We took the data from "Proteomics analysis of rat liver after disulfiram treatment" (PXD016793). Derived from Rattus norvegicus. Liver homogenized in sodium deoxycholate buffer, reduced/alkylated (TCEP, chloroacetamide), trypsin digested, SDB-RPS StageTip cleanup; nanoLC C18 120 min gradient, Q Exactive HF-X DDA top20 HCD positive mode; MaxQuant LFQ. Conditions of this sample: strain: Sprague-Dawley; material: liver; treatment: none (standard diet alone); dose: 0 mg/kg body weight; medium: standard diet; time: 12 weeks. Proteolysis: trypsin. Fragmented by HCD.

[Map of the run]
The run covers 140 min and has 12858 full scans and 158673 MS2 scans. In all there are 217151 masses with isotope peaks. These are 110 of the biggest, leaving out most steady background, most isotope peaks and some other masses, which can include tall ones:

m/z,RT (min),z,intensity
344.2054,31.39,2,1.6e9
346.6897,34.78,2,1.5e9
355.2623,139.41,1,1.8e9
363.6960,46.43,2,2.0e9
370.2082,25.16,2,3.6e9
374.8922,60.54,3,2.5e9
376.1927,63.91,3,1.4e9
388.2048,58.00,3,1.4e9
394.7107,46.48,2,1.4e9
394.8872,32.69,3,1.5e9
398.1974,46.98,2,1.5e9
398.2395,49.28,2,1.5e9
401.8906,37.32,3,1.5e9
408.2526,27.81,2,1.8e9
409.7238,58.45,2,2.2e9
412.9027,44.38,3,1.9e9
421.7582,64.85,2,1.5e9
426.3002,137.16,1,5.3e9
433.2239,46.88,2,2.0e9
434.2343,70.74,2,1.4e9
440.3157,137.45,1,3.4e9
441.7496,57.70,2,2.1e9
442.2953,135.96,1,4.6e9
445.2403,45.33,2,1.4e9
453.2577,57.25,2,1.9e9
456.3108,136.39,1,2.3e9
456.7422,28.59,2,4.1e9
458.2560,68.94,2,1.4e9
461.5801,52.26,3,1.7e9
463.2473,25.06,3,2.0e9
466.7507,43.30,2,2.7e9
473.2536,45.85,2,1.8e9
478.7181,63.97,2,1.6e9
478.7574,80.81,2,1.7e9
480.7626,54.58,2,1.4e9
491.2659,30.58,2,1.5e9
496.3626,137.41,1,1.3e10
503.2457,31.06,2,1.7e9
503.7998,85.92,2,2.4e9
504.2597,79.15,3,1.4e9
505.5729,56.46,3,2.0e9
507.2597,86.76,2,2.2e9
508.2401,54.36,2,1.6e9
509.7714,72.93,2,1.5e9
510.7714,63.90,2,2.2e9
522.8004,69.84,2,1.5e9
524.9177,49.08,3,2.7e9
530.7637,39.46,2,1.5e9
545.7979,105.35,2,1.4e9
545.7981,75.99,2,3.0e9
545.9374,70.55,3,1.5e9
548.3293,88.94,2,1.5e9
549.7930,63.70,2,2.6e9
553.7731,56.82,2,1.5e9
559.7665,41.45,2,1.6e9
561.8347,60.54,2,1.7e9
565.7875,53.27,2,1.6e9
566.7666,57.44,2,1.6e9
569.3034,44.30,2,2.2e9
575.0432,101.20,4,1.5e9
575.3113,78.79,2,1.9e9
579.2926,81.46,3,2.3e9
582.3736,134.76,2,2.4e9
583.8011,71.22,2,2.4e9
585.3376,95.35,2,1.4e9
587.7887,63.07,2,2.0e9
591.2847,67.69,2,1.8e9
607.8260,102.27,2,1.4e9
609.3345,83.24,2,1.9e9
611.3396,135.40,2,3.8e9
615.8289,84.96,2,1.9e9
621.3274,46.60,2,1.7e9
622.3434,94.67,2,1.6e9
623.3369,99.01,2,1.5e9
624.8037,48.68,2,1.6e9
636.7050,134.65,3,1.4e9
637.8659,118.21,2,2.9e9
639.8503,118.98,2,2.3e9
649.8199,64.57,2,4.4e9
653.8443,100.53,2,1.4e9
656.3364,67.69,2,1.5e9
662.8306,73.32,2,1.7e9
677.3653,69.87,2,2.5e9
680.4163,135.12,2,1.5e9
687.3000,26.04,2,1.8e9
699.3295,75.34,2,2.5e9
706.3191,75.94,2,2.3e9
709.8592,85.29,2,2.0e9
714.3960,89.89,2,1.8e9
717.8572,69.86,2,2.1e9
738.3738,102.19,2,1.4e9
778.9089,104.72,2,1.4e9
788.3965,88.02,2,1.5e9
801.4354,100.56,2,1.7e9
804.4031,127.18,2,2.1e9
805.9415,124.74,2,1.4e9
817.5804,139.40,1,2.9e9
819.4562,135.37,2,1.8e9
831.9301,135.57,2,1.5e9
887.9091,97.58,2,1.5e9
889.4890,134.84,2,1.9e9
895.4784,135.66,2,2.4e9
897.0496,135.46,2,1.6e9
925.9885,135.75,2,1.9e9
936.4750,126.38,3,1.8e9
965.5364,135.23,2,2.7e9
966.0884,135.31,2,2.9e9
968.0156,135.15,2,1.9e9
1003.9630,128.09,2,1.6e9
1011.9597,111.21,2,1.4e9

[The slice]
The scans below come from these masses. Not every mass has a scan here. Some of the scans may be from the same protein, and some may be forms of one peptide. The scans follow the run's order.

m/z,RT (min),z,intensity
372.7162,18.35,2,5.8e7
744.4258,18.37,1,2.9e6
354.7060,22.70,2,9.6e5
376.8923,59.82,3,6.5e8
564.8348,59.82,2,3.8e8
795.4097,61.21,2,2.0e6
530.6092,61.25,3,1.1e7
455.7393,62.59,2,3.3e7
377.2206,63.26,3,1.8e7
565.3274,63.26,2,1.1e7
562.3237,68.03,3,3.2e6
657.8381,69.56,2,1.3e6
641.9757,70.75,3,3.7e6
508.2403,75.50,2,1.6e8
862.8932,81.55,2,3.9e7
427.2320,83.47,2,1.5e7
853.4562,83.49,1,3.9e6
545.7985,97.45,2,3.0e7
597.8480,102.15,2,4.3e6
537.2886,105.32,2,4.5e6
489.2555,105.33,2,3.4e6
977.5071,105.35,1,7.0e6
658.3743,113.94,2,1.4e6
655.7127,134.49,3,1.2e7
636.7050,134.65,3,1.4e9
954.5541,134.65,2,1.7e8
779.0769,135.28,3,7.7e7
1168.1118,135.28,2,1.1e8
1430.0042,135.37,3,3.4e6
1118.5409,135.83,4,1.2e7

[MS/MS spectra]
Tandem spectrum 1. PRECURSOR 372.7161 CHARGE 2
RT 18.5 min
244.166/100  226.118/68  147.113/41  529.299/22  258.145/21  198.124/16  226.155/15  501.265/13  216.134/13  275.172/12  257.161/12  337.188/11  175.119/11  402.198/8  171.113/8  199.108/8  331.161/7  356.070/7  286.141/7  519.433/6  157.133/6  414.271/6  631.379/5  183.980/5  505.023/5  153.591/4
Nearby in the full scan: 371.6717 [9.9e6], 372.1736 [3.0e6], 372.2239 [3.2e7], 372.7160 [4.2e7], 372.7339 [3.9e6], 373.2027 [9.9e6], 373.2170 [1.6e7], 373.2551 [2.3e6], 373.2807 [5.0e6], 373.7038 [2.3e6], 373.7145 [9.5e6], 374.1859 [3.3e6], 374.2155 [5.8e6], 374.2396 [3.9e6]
Marked peaks:
  147.113 y1 +K
  244.166 y2 +P
  414.271 y4 +AV
  529.299 y5 +D
  216.134 b2 +SK
  331.161 b3 +D
  402.198 b4 +A
  501.265 b5 +V
  226.155 y2-H2O
  198.124 b2-H2O
  199.108 b2-NH3
  171.113 AV internal
  286.141 DAV internal
Sequence: SKDAVPK [confident, 99%]
Protein: Alcohol dehydrogenase 1 (Adh1, P06757)

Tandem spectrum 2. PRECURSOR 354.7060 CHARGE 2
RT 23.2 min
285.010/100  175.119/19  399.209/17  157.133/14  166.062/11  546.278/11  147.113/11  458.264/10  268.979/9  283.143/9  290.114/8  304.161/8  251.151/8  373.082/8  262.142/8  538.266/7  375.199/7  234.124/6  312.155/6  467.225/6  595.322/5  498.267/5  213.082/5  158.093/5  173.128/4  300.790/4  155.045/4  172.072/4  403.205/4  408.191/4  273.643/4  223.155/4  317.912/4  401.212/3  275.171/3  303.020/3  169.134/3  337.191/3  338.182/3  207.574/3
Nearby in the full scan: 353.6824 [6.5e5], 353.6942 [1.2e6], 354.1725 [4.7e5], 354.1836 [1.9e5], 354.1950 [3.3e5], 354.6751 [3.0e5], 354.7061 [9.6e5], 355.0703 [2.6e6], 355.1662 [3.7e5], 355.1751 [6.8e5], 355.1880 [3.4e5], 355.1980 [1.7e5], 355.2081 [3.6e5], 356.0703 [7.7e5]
Marked peaks: none
Sequence: unknown

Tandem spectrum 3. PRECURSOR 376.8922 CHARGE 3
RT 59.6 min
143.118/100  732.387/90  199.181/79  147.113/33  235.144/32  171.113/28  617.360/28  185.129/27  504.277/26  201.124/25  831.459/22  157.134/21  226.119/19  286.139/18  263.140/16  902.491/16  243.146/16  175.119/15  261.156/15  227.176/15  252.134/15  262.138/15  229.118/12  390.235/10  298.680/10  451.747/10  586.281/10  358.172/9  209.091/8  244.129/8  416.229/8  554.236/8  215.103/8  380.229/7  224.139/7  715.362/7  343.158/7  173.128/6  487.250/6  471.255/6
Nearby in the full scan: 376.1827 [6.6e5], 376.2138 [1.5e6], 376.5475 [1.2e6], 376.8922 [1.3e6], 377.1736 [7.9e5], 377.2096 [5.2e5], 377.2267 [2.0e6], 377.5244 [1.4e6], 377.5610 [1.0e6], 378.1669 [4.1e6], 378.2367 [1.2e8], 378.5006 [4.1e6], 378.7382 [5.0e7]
Marked peaks:
  147.113 y1 +K
  262.138 y2 +D
  390.235 y3 +K
  504.277 y4 +N
  617.360 y5 +I
  732.387 y6 +D
  831.459 y7 +V
  416.229 y7 2+
  902.491 y8 +A
  451.747 y8 2+
  227.176 b2 +II
  244.129 y2-H2O
  487.250 y4-NH3
  715.362 y6-NH3
  199.181 a2
  143.118 AV-CO internal
  157.134 IA-CO internal
  171.113 AV internal
  185.129 IA internal
  201.124 DI-CO internal
  215.103 VD internal
  229.118 DI internal
  243.146 NK internal
  286.139 AVD internal
  343.158 DIN internal
  358.172 NKD internal
  471.255 DINK internal
Sequence: IIAVDINKDK [fairly confident, 95%]
Protein: Alcohol dehydrogenase 1 (Adh1, P06757)

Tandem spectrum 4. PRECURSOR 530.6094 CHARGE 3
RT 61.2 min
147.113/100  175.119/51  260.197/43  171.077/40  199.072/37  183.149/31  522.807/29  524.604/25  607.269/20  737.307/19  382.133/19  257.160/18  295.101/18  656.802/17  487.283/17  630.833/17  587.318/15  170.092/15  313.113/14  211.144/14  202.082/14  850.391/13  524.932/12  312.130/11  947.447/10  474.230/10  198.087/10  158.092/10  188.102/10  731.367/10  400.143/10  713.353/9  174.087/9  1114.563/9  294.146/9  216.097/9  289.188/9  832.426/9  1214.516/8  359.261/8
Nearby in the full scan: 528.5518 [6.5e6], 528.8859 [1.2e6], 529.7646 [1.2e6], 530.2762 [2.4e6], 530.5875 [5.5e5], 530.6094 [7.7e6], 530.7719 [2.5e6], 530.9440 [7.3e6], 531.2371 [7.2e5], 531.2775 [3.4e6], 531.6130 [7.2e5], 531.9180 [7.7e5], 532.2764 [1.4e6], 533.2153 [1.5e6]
Marked peaks:
  147.113 y1 +K
  260.197 y2 +L
  359.261 y3 +V
  487.283 y8 2+
  522.807 y9 2+ +A
  587.318 y10 2+ +E
  630.833 y11 2+ +S
  731.367 y13 2+ +SN
  216.097 b2 +QS
  198.087 b2-H2O
  199.072 b2-NH3
  312.130 b3-H2O
  313.113 b3-NH3
  400.143 b4-NH3
  1214.516 b11-NH3
  607.269 b11-H2O 2+
  656.802 b12-H2O 2+
  713.353 b13-H2O 2+
  188.102 a2
  524.604 parent-H2O 3+
  524.932 parent-NH3 3+
  174.087 SN-CO internal
  202.082 SN internal
Sequence: QSNSEASLREEVLK [confident, 99%]
Protein: Programmed cell death 6-interacting protein (Pdcd6ip, Q9QZA2)

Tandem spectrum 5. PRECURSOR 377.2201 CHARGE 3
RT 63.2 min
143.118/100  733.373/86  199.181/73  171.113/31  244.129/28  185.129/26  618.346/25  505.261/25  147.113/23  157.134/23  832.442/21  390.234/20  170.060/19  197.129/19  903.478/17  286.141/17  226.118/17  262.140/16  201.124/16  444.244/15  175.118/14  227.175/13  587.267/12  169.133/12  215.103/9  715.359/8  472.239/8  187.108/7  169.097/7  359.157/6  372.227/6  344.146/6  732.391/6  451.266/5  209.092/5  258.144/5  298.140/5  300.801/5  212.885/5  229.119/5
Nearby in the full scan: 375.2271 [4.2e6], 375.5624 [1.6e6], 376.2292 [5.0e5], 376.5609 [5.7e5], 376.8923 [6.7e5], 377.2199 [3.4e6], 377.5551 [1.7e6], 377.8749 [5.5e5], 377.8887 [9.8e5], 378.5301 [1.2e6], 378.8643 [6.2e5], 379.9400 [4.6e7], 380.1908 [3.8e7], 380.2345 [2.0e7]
Compared with scan 3, the neutral mass is about 0.98 Da heavier. The peaks in common include scan 3's b2, y1, y2 and y3. Shifted by that mass: scan 3's y4 to 505.261, y5 to 618.346, y6 to 733.373, y7 to 832.442, y8 to 903.478.
Marked peaks:
  147.113 y1 +K
  262.140 y2 +D
  390.234 y3 +K
  505.261 y4 +N(deam)
  618.346 y5 +I
  733.373 y6 +D
  832.442 y7 +V
  903.478 y8 +A
  227.175 b2 +II
  244.129 y2-H2O
  372.227 y3-H2O
  187.108 y3-NH3 2+
  715.359 y6-H2O
  199.181 a2
  143.118 AV-CO internal
  157.134 IA-CO internal
  171.113 AV internal
  185.129 IA internal
  201.124 DI-CO internal
  215.103 VD internal
  229.119 DI internal
  286.141 AVD internal
  344.146 DIN(deam) internal
  359.157 N(deam)KD internal
  472.239 DIN(deam)K internal
Sequence: IIAVDIN(deam)KDK [confident, 99%]
Protein: Alcohol dehydrogenase 1 (Adh1, P06757)

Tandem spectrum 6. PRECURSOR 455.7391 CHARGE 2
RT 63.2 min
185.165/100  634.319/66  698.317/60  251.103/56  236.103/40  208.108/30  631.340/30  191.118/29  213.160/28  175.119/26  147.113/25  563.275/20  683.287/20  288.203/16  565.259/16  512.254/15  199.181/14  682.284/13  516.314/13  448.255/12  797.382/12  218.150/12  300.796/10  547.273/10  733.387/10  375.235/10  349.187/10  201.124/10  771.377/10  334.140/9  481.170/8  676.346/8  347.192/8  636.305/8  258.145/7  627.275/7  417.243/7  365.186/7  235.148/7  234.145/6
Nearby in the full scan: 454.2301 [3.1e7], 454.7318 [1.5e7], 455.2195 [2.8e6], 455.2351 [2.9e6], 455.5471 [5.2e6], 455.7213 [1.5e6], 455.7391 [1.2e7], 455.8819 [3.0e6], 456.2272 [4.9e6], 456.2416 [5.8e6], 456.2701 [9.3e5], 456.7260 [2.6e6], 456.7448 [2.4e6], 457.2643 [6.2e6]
Marked peaks:
  147.113 y1 +K
  218.150 y2 +A
  365.186 y3 +M(ox)
  512.254 y4 +F
  627.275 y5 +D
  698.317 y6 +A
  797.382 y7 +V
  213.160 b2 +LV
  201.124 y2-NH3
  448.255 y4-CH4SO
  634.319 y6-CH4SO
  733.387 y7-CH4SO
  185.165 a2
  334.140 ADF internal
Sequence: LVADFM(ox)AK [confident, 99%]
Protein: Alcohol dehydrogenase 1 (Adh1, P06757)

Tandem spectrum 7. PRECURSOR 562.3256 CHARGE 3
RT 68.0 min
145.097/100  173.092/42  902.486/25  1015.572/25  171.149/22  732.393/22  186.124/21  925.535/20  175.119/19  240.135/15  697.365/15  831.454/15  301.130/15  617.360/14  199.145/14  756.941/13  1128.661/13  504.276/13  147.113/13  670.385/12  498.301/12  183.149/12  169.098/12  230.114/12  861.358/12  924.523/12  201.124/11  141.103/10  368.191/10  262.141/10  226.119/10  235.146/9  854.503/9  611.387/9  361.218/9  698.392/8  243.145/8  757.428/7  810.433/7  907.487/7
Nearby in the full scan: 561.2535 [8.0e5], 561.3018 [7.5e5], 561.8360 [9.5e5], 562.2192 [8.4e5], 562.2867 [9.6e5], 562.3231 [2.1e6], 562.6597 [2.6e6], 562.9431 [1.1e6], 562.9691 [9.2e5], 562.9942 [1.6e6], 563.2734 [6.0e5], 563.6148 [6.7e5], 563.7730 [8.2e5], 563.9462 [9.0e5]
Relative to scan 3, the neutral mass is about 556.30 Da heavier. Shared peaks include scan 3's y1, y2, y4, y5, y6, y7 and y8.
Marked peaks:
  147.113 y1 +K
  262.141 y2 +D
  504.276 y4 +NK
  617.360 y5 +I
  732.393 y6 +D
  831.454 y7 +V
  902.486 y8 +A
  1015.572 y9 +I
  1128.661 y10 +I
  756.941 y14 2+
  173.092 b2 +TA
  230.114 b3 +G
  670.385 b7
  854.503 b9 +IA
  145.097 a2
  243.145 NK internal
Sequence: TAGAAK(cam)IIAVDINKDK [leaning, 70%]; or other [doubtful, 30%]
Protein: Alcohol dehydrogenase 1 (Adh1, P06757), if the peptide is right

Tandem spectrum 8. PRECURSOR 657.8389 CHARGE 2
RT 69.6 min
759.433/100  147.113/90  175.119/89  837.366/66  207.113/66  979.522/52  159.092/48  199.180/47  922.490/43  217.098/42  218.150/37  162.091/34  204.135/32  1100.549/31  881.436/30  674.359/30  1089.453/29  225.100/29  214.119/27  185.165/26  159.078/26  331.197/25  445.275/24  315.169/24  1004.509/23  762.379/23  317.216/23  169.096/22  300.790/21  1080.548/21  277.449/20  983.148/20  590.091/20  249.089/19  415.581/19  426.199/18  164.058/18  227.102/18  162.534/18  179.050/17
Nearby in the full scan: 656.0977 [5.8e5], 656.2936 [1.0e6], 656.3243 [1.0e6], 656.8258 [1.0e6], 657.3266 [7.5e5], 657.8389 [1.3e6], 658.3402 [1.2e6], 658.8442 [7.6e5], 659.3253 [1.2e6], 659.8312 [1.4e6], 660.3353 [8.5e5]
Marked peaks:
  147.113 y1 +K
  218.150 y2 +A
  317.216 y3 +V
  445.275 y4 +Q
  759.433 y8
  922.490 y9 +Y
  979.522 y10 +G
  1080.548 y11 +T
  217.098 b2-H2O
  207.113 a2
Sequence: FSTGYGSAVQVAK [confident, 99%]
Protein: Alcohol dehydrogenase 1 (Adh1, P06757)

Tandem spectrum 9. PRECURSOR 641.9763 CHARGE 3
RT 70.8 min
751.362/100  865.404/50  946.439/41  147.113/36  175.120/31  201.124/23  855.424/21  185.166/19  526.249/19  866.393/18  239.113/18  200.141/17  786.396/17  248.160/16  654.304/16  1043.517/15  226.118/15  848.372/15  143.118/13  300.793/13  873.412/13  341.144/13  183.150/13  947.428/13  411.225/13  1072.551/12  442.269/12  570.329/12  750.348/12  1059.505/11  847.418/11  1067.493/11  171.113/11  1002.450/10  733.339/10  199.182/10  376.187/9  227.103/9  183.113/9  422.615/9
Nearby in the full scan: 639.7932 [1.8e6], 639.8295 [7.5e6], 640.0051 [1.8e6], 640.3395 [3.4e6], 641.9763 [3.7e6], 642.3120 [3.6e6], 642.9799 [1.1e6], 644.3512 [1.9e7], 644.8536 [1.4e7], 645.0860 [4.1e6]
Marked peaks:
  147.113 y1 +K
  248.160 y2 +T
  411.225 y3 +Y
  526.249 y4 +D
  654.304 y5 +Q
  751.362 y6 +P
  376.187 y6 2+
  865.404 y7 +N
  200.141 b2 +AK
  442.269 b4 +EL
  570.329 b6 +GA
  786.396 b8 +TD
  946.439 b9 +C(cam)
  1059.505 b10 +I
  733.339 y6-H2O
  848.372 y7-NH3
  183.113 b2-NH3
  143.118 LG-CO internal
  171.113 LG internal
  226.118 PQ internal
  341.144 PQD internal
Sequence: AKELGATDC(cam)INPQDYTK [confident, 99%]
Protein: Alcohol dehydrogenase 1 (Adh1, P06757)

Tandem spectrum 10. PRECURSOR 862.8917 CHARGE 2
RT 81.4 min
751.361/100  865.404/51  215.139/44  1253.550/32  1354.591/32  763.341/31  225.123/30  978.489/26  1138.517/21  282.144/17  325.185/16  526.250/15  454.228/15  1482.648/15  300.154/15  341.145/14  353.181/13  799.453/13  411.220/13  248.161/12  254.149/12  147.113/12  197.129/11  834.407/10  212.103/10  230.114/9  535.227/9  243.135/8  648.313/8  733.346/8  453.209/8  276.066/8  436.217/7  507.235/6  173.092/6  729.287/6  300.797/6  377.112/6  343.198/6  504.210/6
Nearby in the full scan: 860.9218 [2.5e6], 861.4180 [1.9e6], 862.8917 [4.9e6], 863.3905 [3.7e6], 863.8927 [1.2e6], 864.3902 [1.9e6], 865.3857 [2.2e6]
Relative to scan 9, this peptide measures about 199.14 Da lighter. Shared peaks include that scan's y1, y2, y3, y4, y6 and y7. Shifted by that mass: scan 9's b4 to 243.135 (b2 here).
Marked peaks:
  147.113 y1 +K
  248.161 y2 +T
  411.220 y3 +Y
  526.250 y4 +D
  751.361 y6 +PQ
  865.404 y7 +N
  978.489 y8 +I
  1138.517 y9 +C(cam)
  1253.550 y10 +D
  1354.591 y11 +T
  1482.648 y13 +GA
  243.135 b2 +EL
  300.154 b3 +G
  733.346 y6-H2O
  225.123 b2-H2O
  282.144 b3-H2O
  353.181 b4-H2O
  454.228 b5-H2O
  729.287 b7-H2O
  215.139 a2
  173.092 AT internal
  212.103 NP internal
  230.114 GAT internal
  276.066 DC(cam) internal
  325.185 INP internal
  341.145 PQD internal
  343.198 LGAT internal
  377.112 TDC(cam) internal
  504.210 PQDY internal
Sequence: ELGATDC(cam)INPQDYTK [confident, 99%]
Protein: Alcohol dehydrogenase 1 (Adh1, P06757)

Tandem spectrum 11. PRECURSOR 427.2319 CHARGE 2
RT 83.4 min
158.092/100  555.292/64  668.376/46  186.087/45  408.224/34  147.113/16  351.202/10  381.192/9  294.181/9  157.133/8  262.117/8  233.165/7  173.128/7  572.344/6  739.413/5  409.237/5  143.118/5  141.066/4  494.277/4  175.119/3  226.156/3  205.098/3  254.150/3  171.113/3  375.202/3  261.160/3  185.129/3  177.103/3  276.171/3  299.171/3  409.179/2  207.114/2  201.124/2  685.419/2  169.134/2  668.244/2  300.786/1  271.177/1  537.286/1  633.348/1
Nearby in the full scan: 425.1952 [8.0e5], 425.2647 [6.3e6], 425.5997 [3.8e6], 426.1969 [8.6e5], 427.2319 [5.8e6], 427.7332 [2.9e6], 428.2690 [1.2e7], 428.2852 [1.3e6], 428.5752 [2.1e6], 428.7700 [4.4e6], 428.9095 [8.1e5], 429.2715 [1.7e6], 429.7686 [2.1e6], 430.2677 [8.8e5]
Marked peaks:
  147.113 y1 +K
  294.181 y2 +F
  351.202 y3 +G
  408.224 y4 +G
  555.292 y5 +F
  668.376 y6 +I
  739.413 y7 +A
  186.087 b2 +(cam)-GA
  299.171 b3 +I
  276.171 y2-H2O
  158.092 a2
  271.177 a3
  157.133 AI-CO internal
  177.103 FG-CO internal
  185.129 AI internal
  205.098 FG internal
  233.165 IF-CO internal
  261.160 IF internal
  262.117 FGG internal
  375.202 IFGG internal
Sequence: (cam)-GAIFGGFK [fairly confident, 90%]
Protein: Alcohol dehydrogenase 1 (Adh1, P06757)

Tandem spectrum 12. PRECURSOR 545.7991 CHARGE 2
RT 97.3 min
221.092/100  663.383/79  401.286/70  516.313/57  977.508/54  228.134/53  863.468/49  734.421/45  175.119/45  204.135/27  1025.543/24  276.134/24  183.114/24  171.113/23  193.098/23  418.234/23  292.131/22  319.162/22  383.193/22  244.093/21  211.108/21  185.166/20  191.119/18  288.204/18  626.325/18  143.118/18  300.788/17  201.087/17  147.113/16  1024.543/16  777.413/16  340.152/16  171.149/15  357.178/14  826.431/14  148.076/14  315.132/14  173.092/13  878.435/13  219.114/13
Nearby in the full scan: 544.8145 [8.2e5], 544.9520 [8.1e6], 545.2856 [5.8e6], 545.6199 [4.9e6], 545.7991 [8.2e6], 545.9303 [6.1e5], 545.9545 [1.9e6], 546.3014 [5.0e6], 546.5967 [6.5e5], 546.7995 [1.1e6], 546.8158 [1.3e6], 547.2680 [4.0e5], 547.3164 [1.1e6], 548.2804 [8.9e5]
Marked peaks:
  175.119 y1 +R
  288.204 y2 +L
  401.286 y3 +L
  516.313 y4 +D
  663.383 y5 +F
  734.421 y6 +A
  863.468 y7 +E
  977.508 y8 +N
  228.134 b2 +IN
  357.178 b3 +E
  211.108 b2-NH3
  340.152 b3-NH3
  173.092 EA-CO internal
  191.119 AF-CO internal
  201.087 EA internal
  219.114 AF internal
  244.093 NE internal
  315.132 NEA internal
Sequence: INEAFDLLR [confident, 99%]
Protein: Alcohol dehydrogenase 1 (Adh1, P06757)
Probably co-isolated: YGAFGLPTTVAHVDGK/3 at m/z 544.95, with y1 147.113, y2 204.135, b2 221.092, b3 292.131, y3 319.162, y6 626.325, y10 1024.543

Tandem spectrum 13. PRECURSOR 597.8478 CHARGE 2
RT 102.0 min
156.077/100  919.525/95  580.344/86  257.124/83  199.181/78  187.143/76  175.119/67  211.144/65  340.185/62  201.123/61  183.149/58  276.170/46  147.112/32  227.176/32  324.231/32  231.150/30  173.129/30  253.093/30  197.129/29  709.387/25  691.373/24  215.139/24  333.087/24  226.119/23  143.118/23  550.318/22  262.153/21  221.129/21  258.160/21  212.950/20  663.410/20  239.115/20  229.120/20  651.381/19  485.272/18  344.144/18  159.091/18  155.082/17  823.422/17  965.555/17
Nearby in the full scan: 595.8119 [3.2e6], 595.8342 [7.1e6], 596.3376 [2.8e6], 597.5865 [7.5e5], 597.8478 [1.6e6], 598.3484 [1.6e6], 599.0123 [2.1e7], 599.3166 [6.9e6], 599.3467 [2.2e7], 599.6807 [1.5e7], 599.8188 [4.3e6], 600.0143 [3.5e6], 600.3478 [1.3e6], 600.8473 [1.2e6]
Marked peaks:
  156.077 y1 +H
  257.124 y2 +T
  580.344 y5 +PLI
  709.387 y6 +E
  919.525 y8 +PL
  276.170 b2 +KF
  239.115 y2-H2O
  691.373 y6-H2O
  258.160 b2-H2O
  340.185 PLE internal
  663.410 PLEPLI internal
Sequence: KFPLEPLITH [confident, 99%]
Protein: Alcohol dehydrogenase 1 (Adh1, P06757)

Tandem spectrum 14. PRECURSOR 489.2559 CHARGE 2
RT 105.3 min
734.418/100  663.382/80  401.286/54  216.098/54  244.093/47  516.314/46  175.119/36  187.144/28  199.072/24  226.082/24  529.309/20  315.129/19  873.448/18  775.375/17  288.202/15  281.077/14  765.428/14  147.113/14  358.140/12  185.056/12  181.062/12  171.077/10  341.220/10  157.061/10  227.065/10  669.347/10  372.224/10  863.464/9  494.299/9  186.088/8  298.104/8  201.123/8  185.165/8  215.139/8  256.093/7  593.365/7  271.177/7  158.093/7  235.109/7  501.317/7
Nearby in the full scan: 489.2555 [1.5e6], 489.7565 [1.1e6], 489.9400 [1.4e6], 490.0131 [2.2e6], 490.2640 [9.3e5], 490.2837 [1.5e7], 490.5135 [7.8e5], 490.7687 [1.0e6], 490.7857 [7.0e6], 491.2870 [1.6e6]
Compared with scan 12, this peptide measures about 113.09 Da lighter. The peaks in common include scan 12's y1, y2, y3, y4, y5, y6 and y7. Moved by the same mass: that scan's b3 to 244.093 (b2 here).
Marked peaks:
  175.119 y1 +R
  288.202 y2 +L
  401.286 y3 +L
  516.314 y4 +D
  663.382 y5 +F
  734.418 y6 +A
  863.464 y7 +E
  244.093 b2 +NE
  315.129 b3 +A
  158.093 y1-NH3
  271.177 y2-NH3
  226.082 b2-H2O
  227.065 b2-NH3
  298.104 b3-NH3
  216.098 a2
Sequence: NEAFDLLR [confident, 99%]
Protein: Alcohol dehydrogenase 1 (Adh1, P06757)

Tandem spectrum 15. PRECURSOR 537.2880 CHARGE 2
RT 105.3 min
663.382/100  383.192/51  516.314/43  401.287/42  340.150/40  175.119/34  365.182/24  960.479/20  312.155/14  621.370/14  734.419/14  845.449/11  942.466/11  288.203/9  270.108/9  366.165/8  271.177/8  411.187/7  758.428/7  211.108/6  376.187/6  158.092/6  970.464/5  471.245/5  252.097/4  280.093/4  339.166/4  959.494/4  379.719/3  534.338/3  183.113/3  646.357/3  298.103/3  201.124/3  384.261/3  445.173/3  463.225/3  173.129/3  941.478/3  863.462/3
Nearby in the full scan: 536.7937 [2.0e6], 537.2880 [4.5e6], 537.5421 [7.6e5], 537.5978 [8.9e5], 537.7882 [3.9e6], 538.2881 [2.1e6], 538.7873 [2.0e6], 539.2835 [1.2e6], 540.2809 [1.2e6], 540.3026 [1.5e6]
Relative to scan 12, the neutral mass is about 17.02 Da lighter. Shared peaks include scan 12's y1, y2, y3, y4, y5, y6 and y7. Shifted by that mass: scan 12's b2 to 211.108, b3 to 340.150, y8 to 960.479.
Marked peaks:
  175.119 y1 +R
  288.203 y2 +L
  401.287 y3 +L
  516.314 y4 +D
  663.382 y5 +F
  734.419 y6 +A
  863.462 y7 +E
  960.479 y8 +N(-nh3)
  211.108 b2 +IN(-nh3)
  340.150 b3 +E
  411.187 b4 +A
  158.092 y1-NH3
  271.177 y2-NH3
  384.261 y3-NH3
  646.357 y5-NH3
  845.449 y7-H2O
  942.466 y8-H2O
  183.113 a2
  312.155 a3
  383.192 a4
  280.093 N(-nh3)EA-H2O internal
  298.103 N(-nh3)EA internal
  376.187 FDL internal
  445.173 N(-nh3)EAF internal
Sequence: IN(-nh3)EAFDLLR [leaning, 75%]; or other [doubtful, 25%]
Protein: Alcohol dehydrogenase 1 (Adh1, P06757), if the peptide is right

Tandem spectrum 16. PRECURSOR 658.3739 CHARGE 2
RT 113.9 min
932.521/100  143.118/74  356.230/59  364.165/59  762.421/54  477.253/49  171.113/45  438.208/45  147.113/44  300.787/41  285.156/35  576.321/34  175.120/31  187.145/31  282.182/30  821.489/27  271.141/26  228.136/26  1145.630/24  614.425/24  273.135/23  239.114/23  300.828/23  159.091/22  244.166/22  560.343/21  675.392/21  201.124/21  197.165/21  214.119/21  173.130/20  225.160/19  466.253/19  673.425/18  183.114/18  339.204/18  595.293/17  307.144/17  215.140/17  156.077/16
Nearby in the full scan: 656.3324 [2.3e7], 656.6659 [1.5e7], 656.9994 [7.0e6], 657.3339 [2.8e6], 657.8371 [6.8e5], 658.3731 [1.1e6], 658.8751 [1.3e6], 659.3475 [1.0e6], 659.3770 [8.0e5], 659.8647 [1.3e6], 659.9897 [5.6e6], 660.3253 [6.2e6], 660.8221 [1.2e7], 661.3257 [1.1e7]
Marked peaks:
  147.113 y1 +K
  307.144 y2 +C(cam)
  364.165 y3 +G
  477.253 y4 +I
  576.321 y5 +V
  675.392 y6 +V
  762.421 y7 +S
  932.521 y9 +GL
  1145.630 y12 +GGV
  171.113 b2 +GL
  228.136 b3 +G
  285.156 b4 +G
  821.489 b10-H2O
  143.118 a2
  173.130 LS-CO internal
  183.114 LS-H2O internal
  201.124 LS internal
  214.119 GGV internal
  271.141 GGVG internal
Sequence: GLGGVGLSVVIGC(cam)K [confident, 99%]
Protein: Alcohol dehydrogenase 1 (Adh1, P06757)

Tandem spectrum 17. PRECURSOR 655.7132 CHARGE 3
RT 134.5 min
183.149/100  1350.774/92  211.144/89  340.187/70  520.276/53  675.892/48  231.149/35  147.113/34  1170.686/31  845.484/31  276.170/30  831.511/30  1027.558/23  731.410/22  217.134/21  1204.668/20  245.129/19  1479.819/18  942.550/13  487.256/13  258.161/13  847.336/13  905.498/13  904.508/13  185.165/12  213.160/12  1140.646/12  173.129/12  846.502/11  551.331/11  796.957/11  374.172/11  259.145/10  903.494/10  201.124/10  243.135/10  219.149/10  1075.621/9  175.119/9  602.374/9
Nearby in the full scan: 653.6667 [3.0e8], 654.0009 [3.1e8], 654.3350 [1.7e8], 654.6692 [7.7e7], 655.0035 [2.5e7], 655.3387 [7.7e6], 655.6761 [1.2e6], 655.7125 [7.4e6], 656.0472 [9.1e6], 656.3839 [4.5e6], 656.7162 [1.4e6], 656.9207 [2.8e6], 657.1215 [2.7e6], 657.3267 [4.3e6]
Compared with scan 13, this peptide measures about 770.44 Da heavier. The peaks in common include that scan's b2. Moved by the same mass: that scan's y2 to 1027.558 (y8 here), y5 to 1350.774 (y11 here), y6 to 1479.819 (y12 here).
Marked peaks:
  147.113 y1 +K
  520.276 y4 +PFE
  1027.558 y8
  1140.646 y9 +I
  1350.774 y11 +PL
  675.892 y11 2+
  1479.819 y12 +E
  796.957 y13 2+ +L
  276.170 b2 +KF
  845.484 b14 2+
  731.410 y12-H2O 2+
  258.161 b2-H2O
  259.145 b2-NH3
  340.187 PLE internal
  374.172 PFE internal
  487.256 FPLE internal
Sequence: KFPLEPLITH(cam)VLPFEK [leaning, 70%]; or other [doubtful, 30%]
Protein: Alcohol dehydrogenase 1 (Adh1, P06757), if the peptide is right

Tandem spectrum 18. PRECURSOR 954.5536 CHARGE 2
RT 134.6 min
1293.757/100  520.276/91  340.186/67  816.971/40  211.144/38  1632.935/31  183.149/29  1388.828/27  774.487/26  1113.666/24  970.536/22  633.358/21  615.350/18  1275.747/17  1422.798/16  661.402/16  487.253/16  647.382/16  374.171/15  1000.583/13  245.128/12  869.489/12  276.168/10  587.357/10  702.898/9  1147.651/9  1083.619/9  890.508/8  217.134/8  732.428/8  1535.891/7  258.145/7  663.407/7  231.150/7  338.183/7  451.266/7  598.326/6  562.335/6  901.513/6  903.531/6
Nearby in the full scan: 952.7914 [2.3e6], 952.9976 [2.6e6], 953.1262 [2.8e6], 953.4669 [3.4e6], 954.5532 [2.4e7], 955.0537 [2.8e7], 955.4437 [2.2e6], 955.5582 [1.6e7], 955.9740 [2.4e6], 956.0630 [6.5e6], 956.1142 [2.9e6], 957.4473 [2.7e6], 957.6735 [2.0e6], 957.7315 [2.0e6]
Relative to scan 13, the neutral mass is about 713.41 Da heavier. Shared peaks include that scan's b2. Shifted by that mass: that scan's y1 to 869.489 (y7 here), y2 to 970.536 (y8 here), y5 to 1293.757 (y11 here), y6 to 1422.798 (y12 here).
Marked peaks:
  520.276 y4
  633.358 y5 +L
  732.428 y6 +V
  869.489 y7 +H
  970.536 y8 +T
  1083.619 y9 +I
  1293.757 y11 +PL
  647.382 y11 2+
  1422.798 y12 +E
  1535.891 y13 +L
  890.508 y15 2+ +FP
  276.168 b2 +KF
  615.350 b5 +PLE
  1275.747 b11
  1388.828 b12 +L
  816.971 b14 2+ +PF
  258.145 y2-H2O
  702.898 y12-H2O 2+
  598.326 b5-NH3
  587.357 a5
  183.149 PL-CO internal
  211.144 PL internal
  217.134 FP-CO internal
  245.128 FP internal
  338.183 THV internal
  340.186 PLE internal
  374.171 PFE internal
  451.266 ITHV internal
  487.253 FPLE internal
  562.335 PLITH internal
  661.402 PLITHV internal
  663.407 PLEPLI internal
Sequence: KFPLEPLITHVLPFEK [confident, 99%]
Protein: Alcohol dehydrogenase 1 (Adh1, P06757)

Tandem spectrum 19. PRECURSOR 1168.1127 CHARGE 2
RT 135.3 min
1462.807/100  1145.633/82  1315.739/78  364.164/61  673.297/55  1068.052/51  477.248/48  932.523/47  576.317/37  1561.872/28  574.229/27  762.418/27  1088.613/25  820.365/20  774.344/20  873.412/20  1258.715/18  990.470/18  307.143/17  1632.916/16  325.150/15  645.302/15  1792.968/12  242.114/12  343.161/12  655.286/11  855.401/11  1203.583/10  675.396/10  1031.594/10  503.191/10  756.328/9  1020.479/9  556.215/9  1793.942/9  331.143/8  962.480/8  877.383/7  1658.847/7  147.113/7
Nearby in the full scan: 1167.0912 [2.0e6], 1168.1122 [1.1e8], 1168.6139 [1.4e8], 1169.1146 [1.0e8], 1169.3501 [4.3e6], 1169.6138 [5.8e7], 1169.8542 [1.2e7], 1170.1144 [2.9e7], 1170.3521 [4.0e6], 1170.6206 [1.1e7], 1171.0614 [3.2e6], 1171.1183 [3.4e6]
Relative to scan 16, this peptide measures about 1019.48 Da heavier. The peaks in common include that scan's y1, y2, y3, y4, y5, y7, y9 and y12.
Marked peaks:
  147.113 y1 +K
  307.143 y2 +C(cam)
  364.164 y3 +G
  477.248 y4 +I
  576.317 y5 +V
  762.418 y7 +SV
  932.523 y9 +GL
  1031.594 y10 +V
  1088.613 y11 +G
  1145.633 y12 +G
  1258.715 y13 +L
  1315.739 y14 +G
  1462.807 y15 +F
  1561.872 y16 +V
  1632.916 y17 +A
  1068.052 y22 2+
  774.344 b8
  873.412 b9 +V
  1020.479 b10 +F
  756.328 b8-H2O
  855.401 b9-H2O
  242.114 PGS internal
  331.143 C(cam)AV internal
  343.161 TPGS internal
  503.191 PGSTC(cam) internal
  574.229 PGSTC(cam)A internal
Sequence: VTPGSTC(cam)AVFGLGGVGLSVVIGC(cam)K [confident, 99%]
Protein: Alcohol dehydrogenase 1 (Adh1, P06757)

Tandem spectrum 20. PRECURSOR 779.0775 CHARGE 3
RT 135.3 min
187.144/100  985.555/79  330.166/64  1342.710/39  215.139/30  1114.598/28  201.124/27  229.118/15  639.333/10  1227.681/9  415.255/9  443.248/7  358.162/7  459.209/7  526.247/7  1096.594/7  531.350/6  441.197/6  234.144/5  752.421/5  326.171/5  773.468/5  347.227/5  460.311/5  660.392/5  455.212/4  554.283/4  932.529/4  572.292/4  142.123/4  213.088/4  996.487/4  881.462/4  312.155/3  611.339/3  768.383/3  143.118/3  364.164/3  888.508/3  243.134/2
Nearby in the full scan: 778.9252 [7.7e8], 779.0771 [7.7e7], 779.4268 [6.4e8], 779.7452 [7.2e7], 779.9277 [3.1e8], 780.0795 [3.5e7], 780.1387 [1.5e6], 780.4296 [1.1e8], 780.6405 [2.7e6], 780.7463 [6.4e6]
Marked peaks:
  364.164 y3 +GC(cam)K
  932.529 y9
  201.124 b2 +VT
Sequence: VTPGSTC(cam)AVFGLGGVGLSVVIGC(cam)K [tentative, 60%]; or other [tentative, 40%]
Protein: Alcohol dehydrogenase 1 (Adh1, P06757), if the peptide is right
Probably co-isolated: TIDIEPDIEALLSK/2 at m/z 778.93, with b2 215.139, y2 234.144, b3 330.166, y3 347.227, b4 443.248, y4 460.311, y5 531.350, b5 572.292, y6 660.392, y8 888.508, y9 985.555, y10 1114.598, y11 1227.681, y12 1342.710

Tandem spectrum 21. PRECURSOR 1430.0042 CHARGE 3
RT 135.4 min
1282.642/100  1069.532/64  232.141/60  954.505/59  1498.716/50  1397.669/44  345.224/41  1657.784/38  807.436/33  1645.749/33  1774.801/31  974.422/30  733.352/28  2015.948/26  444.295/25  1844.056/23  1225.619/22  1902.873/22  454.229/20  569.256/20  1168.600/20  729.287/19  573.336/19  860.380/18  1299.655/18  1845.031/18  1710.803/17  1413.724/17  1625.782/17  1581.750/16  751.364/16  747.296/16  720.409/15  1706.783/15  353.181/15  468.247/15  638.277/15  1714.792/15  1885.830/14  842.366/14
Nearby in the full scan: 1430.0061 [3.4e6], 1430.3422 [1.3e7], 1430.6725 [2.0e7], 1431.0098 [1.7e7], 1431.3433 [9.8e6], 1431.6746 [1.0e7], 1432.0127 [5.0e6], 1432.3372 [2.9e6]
Marked peaks:
  232.141 y2 +GR
  345.224 y3 +I
  444.295 y4 +V
  573.336 y5 +E
  720.409 y6 +F
  807.436 y7 +S
  954.505 y8 +F
  1069.532 y9 +D
  1168.600 y10 +V
  1225.619 y11 +G
  1282.642 y12 +G
  1397.669 y13 +D
  1498.716 y14 +T
  1645.749 y15 +M(ox)
  1774.801 y16 +E
  1902.873 y17 +Q
  2015.948 y18 +L
  1657.784 y29 2+
  747.296 b7
  860.380 b8 +I
  974.422 b9 +N
  1706.783 b15
  1581.750 y15-CH4SO
  1710.803 y16-CH4SO
  1885.830 y17-NH3
  353.181 b4-H2O
  454.229 b5-H2O
  569.256 b6-H2O
  729.287 b7-H2O
  842.366 b8-H2O
  468.247 PIQE internal
  733.352 PQDYTK internal
Sequence: ELGATDC(cam)INPQDYTKPIQEVLQEM(ox)TDGGVDFSFEVIGR [confident, 99%]
Protein: Alcohol dehydrogenase 1 (Adh1, P06757)

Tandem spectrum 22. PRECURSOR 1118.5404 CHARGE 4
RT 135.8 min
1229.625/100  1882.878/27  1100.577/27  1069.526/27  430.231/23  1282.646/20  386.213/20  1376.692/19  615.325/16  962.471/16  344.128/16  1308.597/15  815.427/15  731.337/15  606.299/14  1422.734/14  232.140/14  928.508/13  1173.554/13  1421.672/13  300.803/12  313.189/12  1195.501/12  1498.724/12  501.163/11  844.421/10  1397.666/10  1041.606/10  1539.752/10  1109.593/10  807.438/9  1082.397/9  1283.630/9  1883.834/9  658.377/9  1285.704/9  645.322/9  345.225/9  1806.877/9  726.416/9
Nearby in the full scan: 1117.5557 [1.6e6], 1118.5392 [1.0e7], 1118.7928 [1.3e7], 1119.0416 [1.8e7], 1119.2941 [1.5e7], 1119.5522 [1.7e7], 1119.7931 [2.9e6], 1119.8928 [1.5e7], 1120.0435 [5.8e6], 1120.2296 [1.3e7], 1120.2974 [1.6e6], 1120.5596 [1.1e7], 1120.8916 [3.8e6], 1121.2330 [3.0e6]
Relative to scan 21, this peptide measures about 183.14 Da heavier. Shared peaks include that scan's y2, y3, y7, y9, y12, y13 and y14.
Marked peaks:
  232.140 y2 +GR
  345.225 y3 +I
  807.438 y7
  1069.526 y9 +DF
  1282.646 y12 +GGV
  1397.666 y13 +D
  1498.724 y14 +T
  1283.630 y23 2+
  1173.554 b11
Sequence: AKELGATDC(cam)INPQDYTKPIQEVLQEMTDGGVDFSFEVIGR [fairly confident, 90%]
Protein: Alcohol dehydrogenase 1 (Adh1, P06757)

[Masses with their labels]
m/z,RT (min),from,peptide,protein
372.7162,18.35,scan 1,SKDAVPK,Adh1
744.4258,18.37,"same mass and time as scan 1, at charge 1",SKDAVPK,Adh1
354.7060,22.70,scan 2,unknown,-
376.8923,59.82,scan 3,IIAVDINKDK,Adh1
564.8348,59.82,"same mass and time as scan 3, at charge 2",IIAVDINKDK,Adh1
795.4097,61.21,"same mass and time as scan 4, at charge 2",QSNSEASLREEVLK,Pdcd6ip
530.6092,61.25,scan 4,QSNSEASLREEVLK,Pdcd6ip
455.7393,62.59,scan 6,LVADFM(ox)AK,Adh1
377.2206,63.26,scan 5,IIAVDIN(deam)KDK,Adh1
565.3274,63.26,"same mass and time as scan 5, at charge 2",IIAVDIN(deam)KDK,Adh1
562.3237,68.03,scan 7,TAGAAK(cam)IIAVDINKDK (uncertain),"Adh1, if the peptide is right"
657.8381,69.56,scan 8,FSTGYGSAVQVAK,Adh1
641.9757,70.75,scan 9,AKELGATDC(cam)INPQDYTK,Adh1
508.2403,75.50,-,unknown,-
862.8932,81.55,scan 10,ELGATDC(cam)INPQDYTK,Adh1
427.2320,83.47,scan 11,(cam)-GAIFGGFK,Adh1
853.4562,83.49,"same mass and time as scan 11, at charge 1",(cam)-GAIFGGFK,Adh1
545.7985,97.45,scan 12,INEAFDLLR,Adh1
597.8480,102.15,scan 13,KFPLEPLITH,Adh1
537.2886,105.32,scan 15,IN(-nh3)EAFDLLR (uncertain),"Adh1, if the peptide is right"
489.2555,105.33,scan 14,NEAFDLLR,Adh1
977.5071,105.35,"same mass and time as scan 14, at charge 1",NEAFDLLR,Adh1
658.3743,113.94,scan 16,GLGGVGLSVVIGC(cam)K,Adh1
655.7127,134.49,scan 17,KFPLEPLITH(cam)VLPFEK (uncertain),"Adh1, if the peptide is right"
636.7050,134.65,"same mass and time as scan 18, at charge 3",KFPLEPLITHVLPFEK,Adh1
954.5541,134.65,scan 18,KFPLEPLITHVLPFEK,Adh1
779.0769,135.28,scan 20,VTPGSTC(cam)AVFGLGGVGLSVVIGC(cam)K (uncertain),"Adh1, if the peptide is right"
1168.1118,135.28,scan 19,VTPGSTC(cam)AVFGLGGVGLSVVIGC(cam)K,Adh1
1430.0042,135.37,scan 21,ELGATDC(cam)INPQDYTKPIQEVLQEM(ox)TDGGVDFSFEVIGR,Adh1
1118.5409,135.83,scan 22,AKELGATDC(cam)INPQDYTKPIQEVLQEMTDGGVDFSFEVIGR,Adh1

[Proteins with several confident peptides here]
- Scans 1, 3, 5, 6, 8, 9, 10, 11, 12, 13, 14, 16, 18, 19, 21 and 22: 15 peptides of Alcohol dehydrogenase 1 (Adh1, P06757). These scans cover residues 178-214, 221-230, 234-273 and 318-365 of its 376 residues. Scans 7, 15, 17 and 20 may belong here too.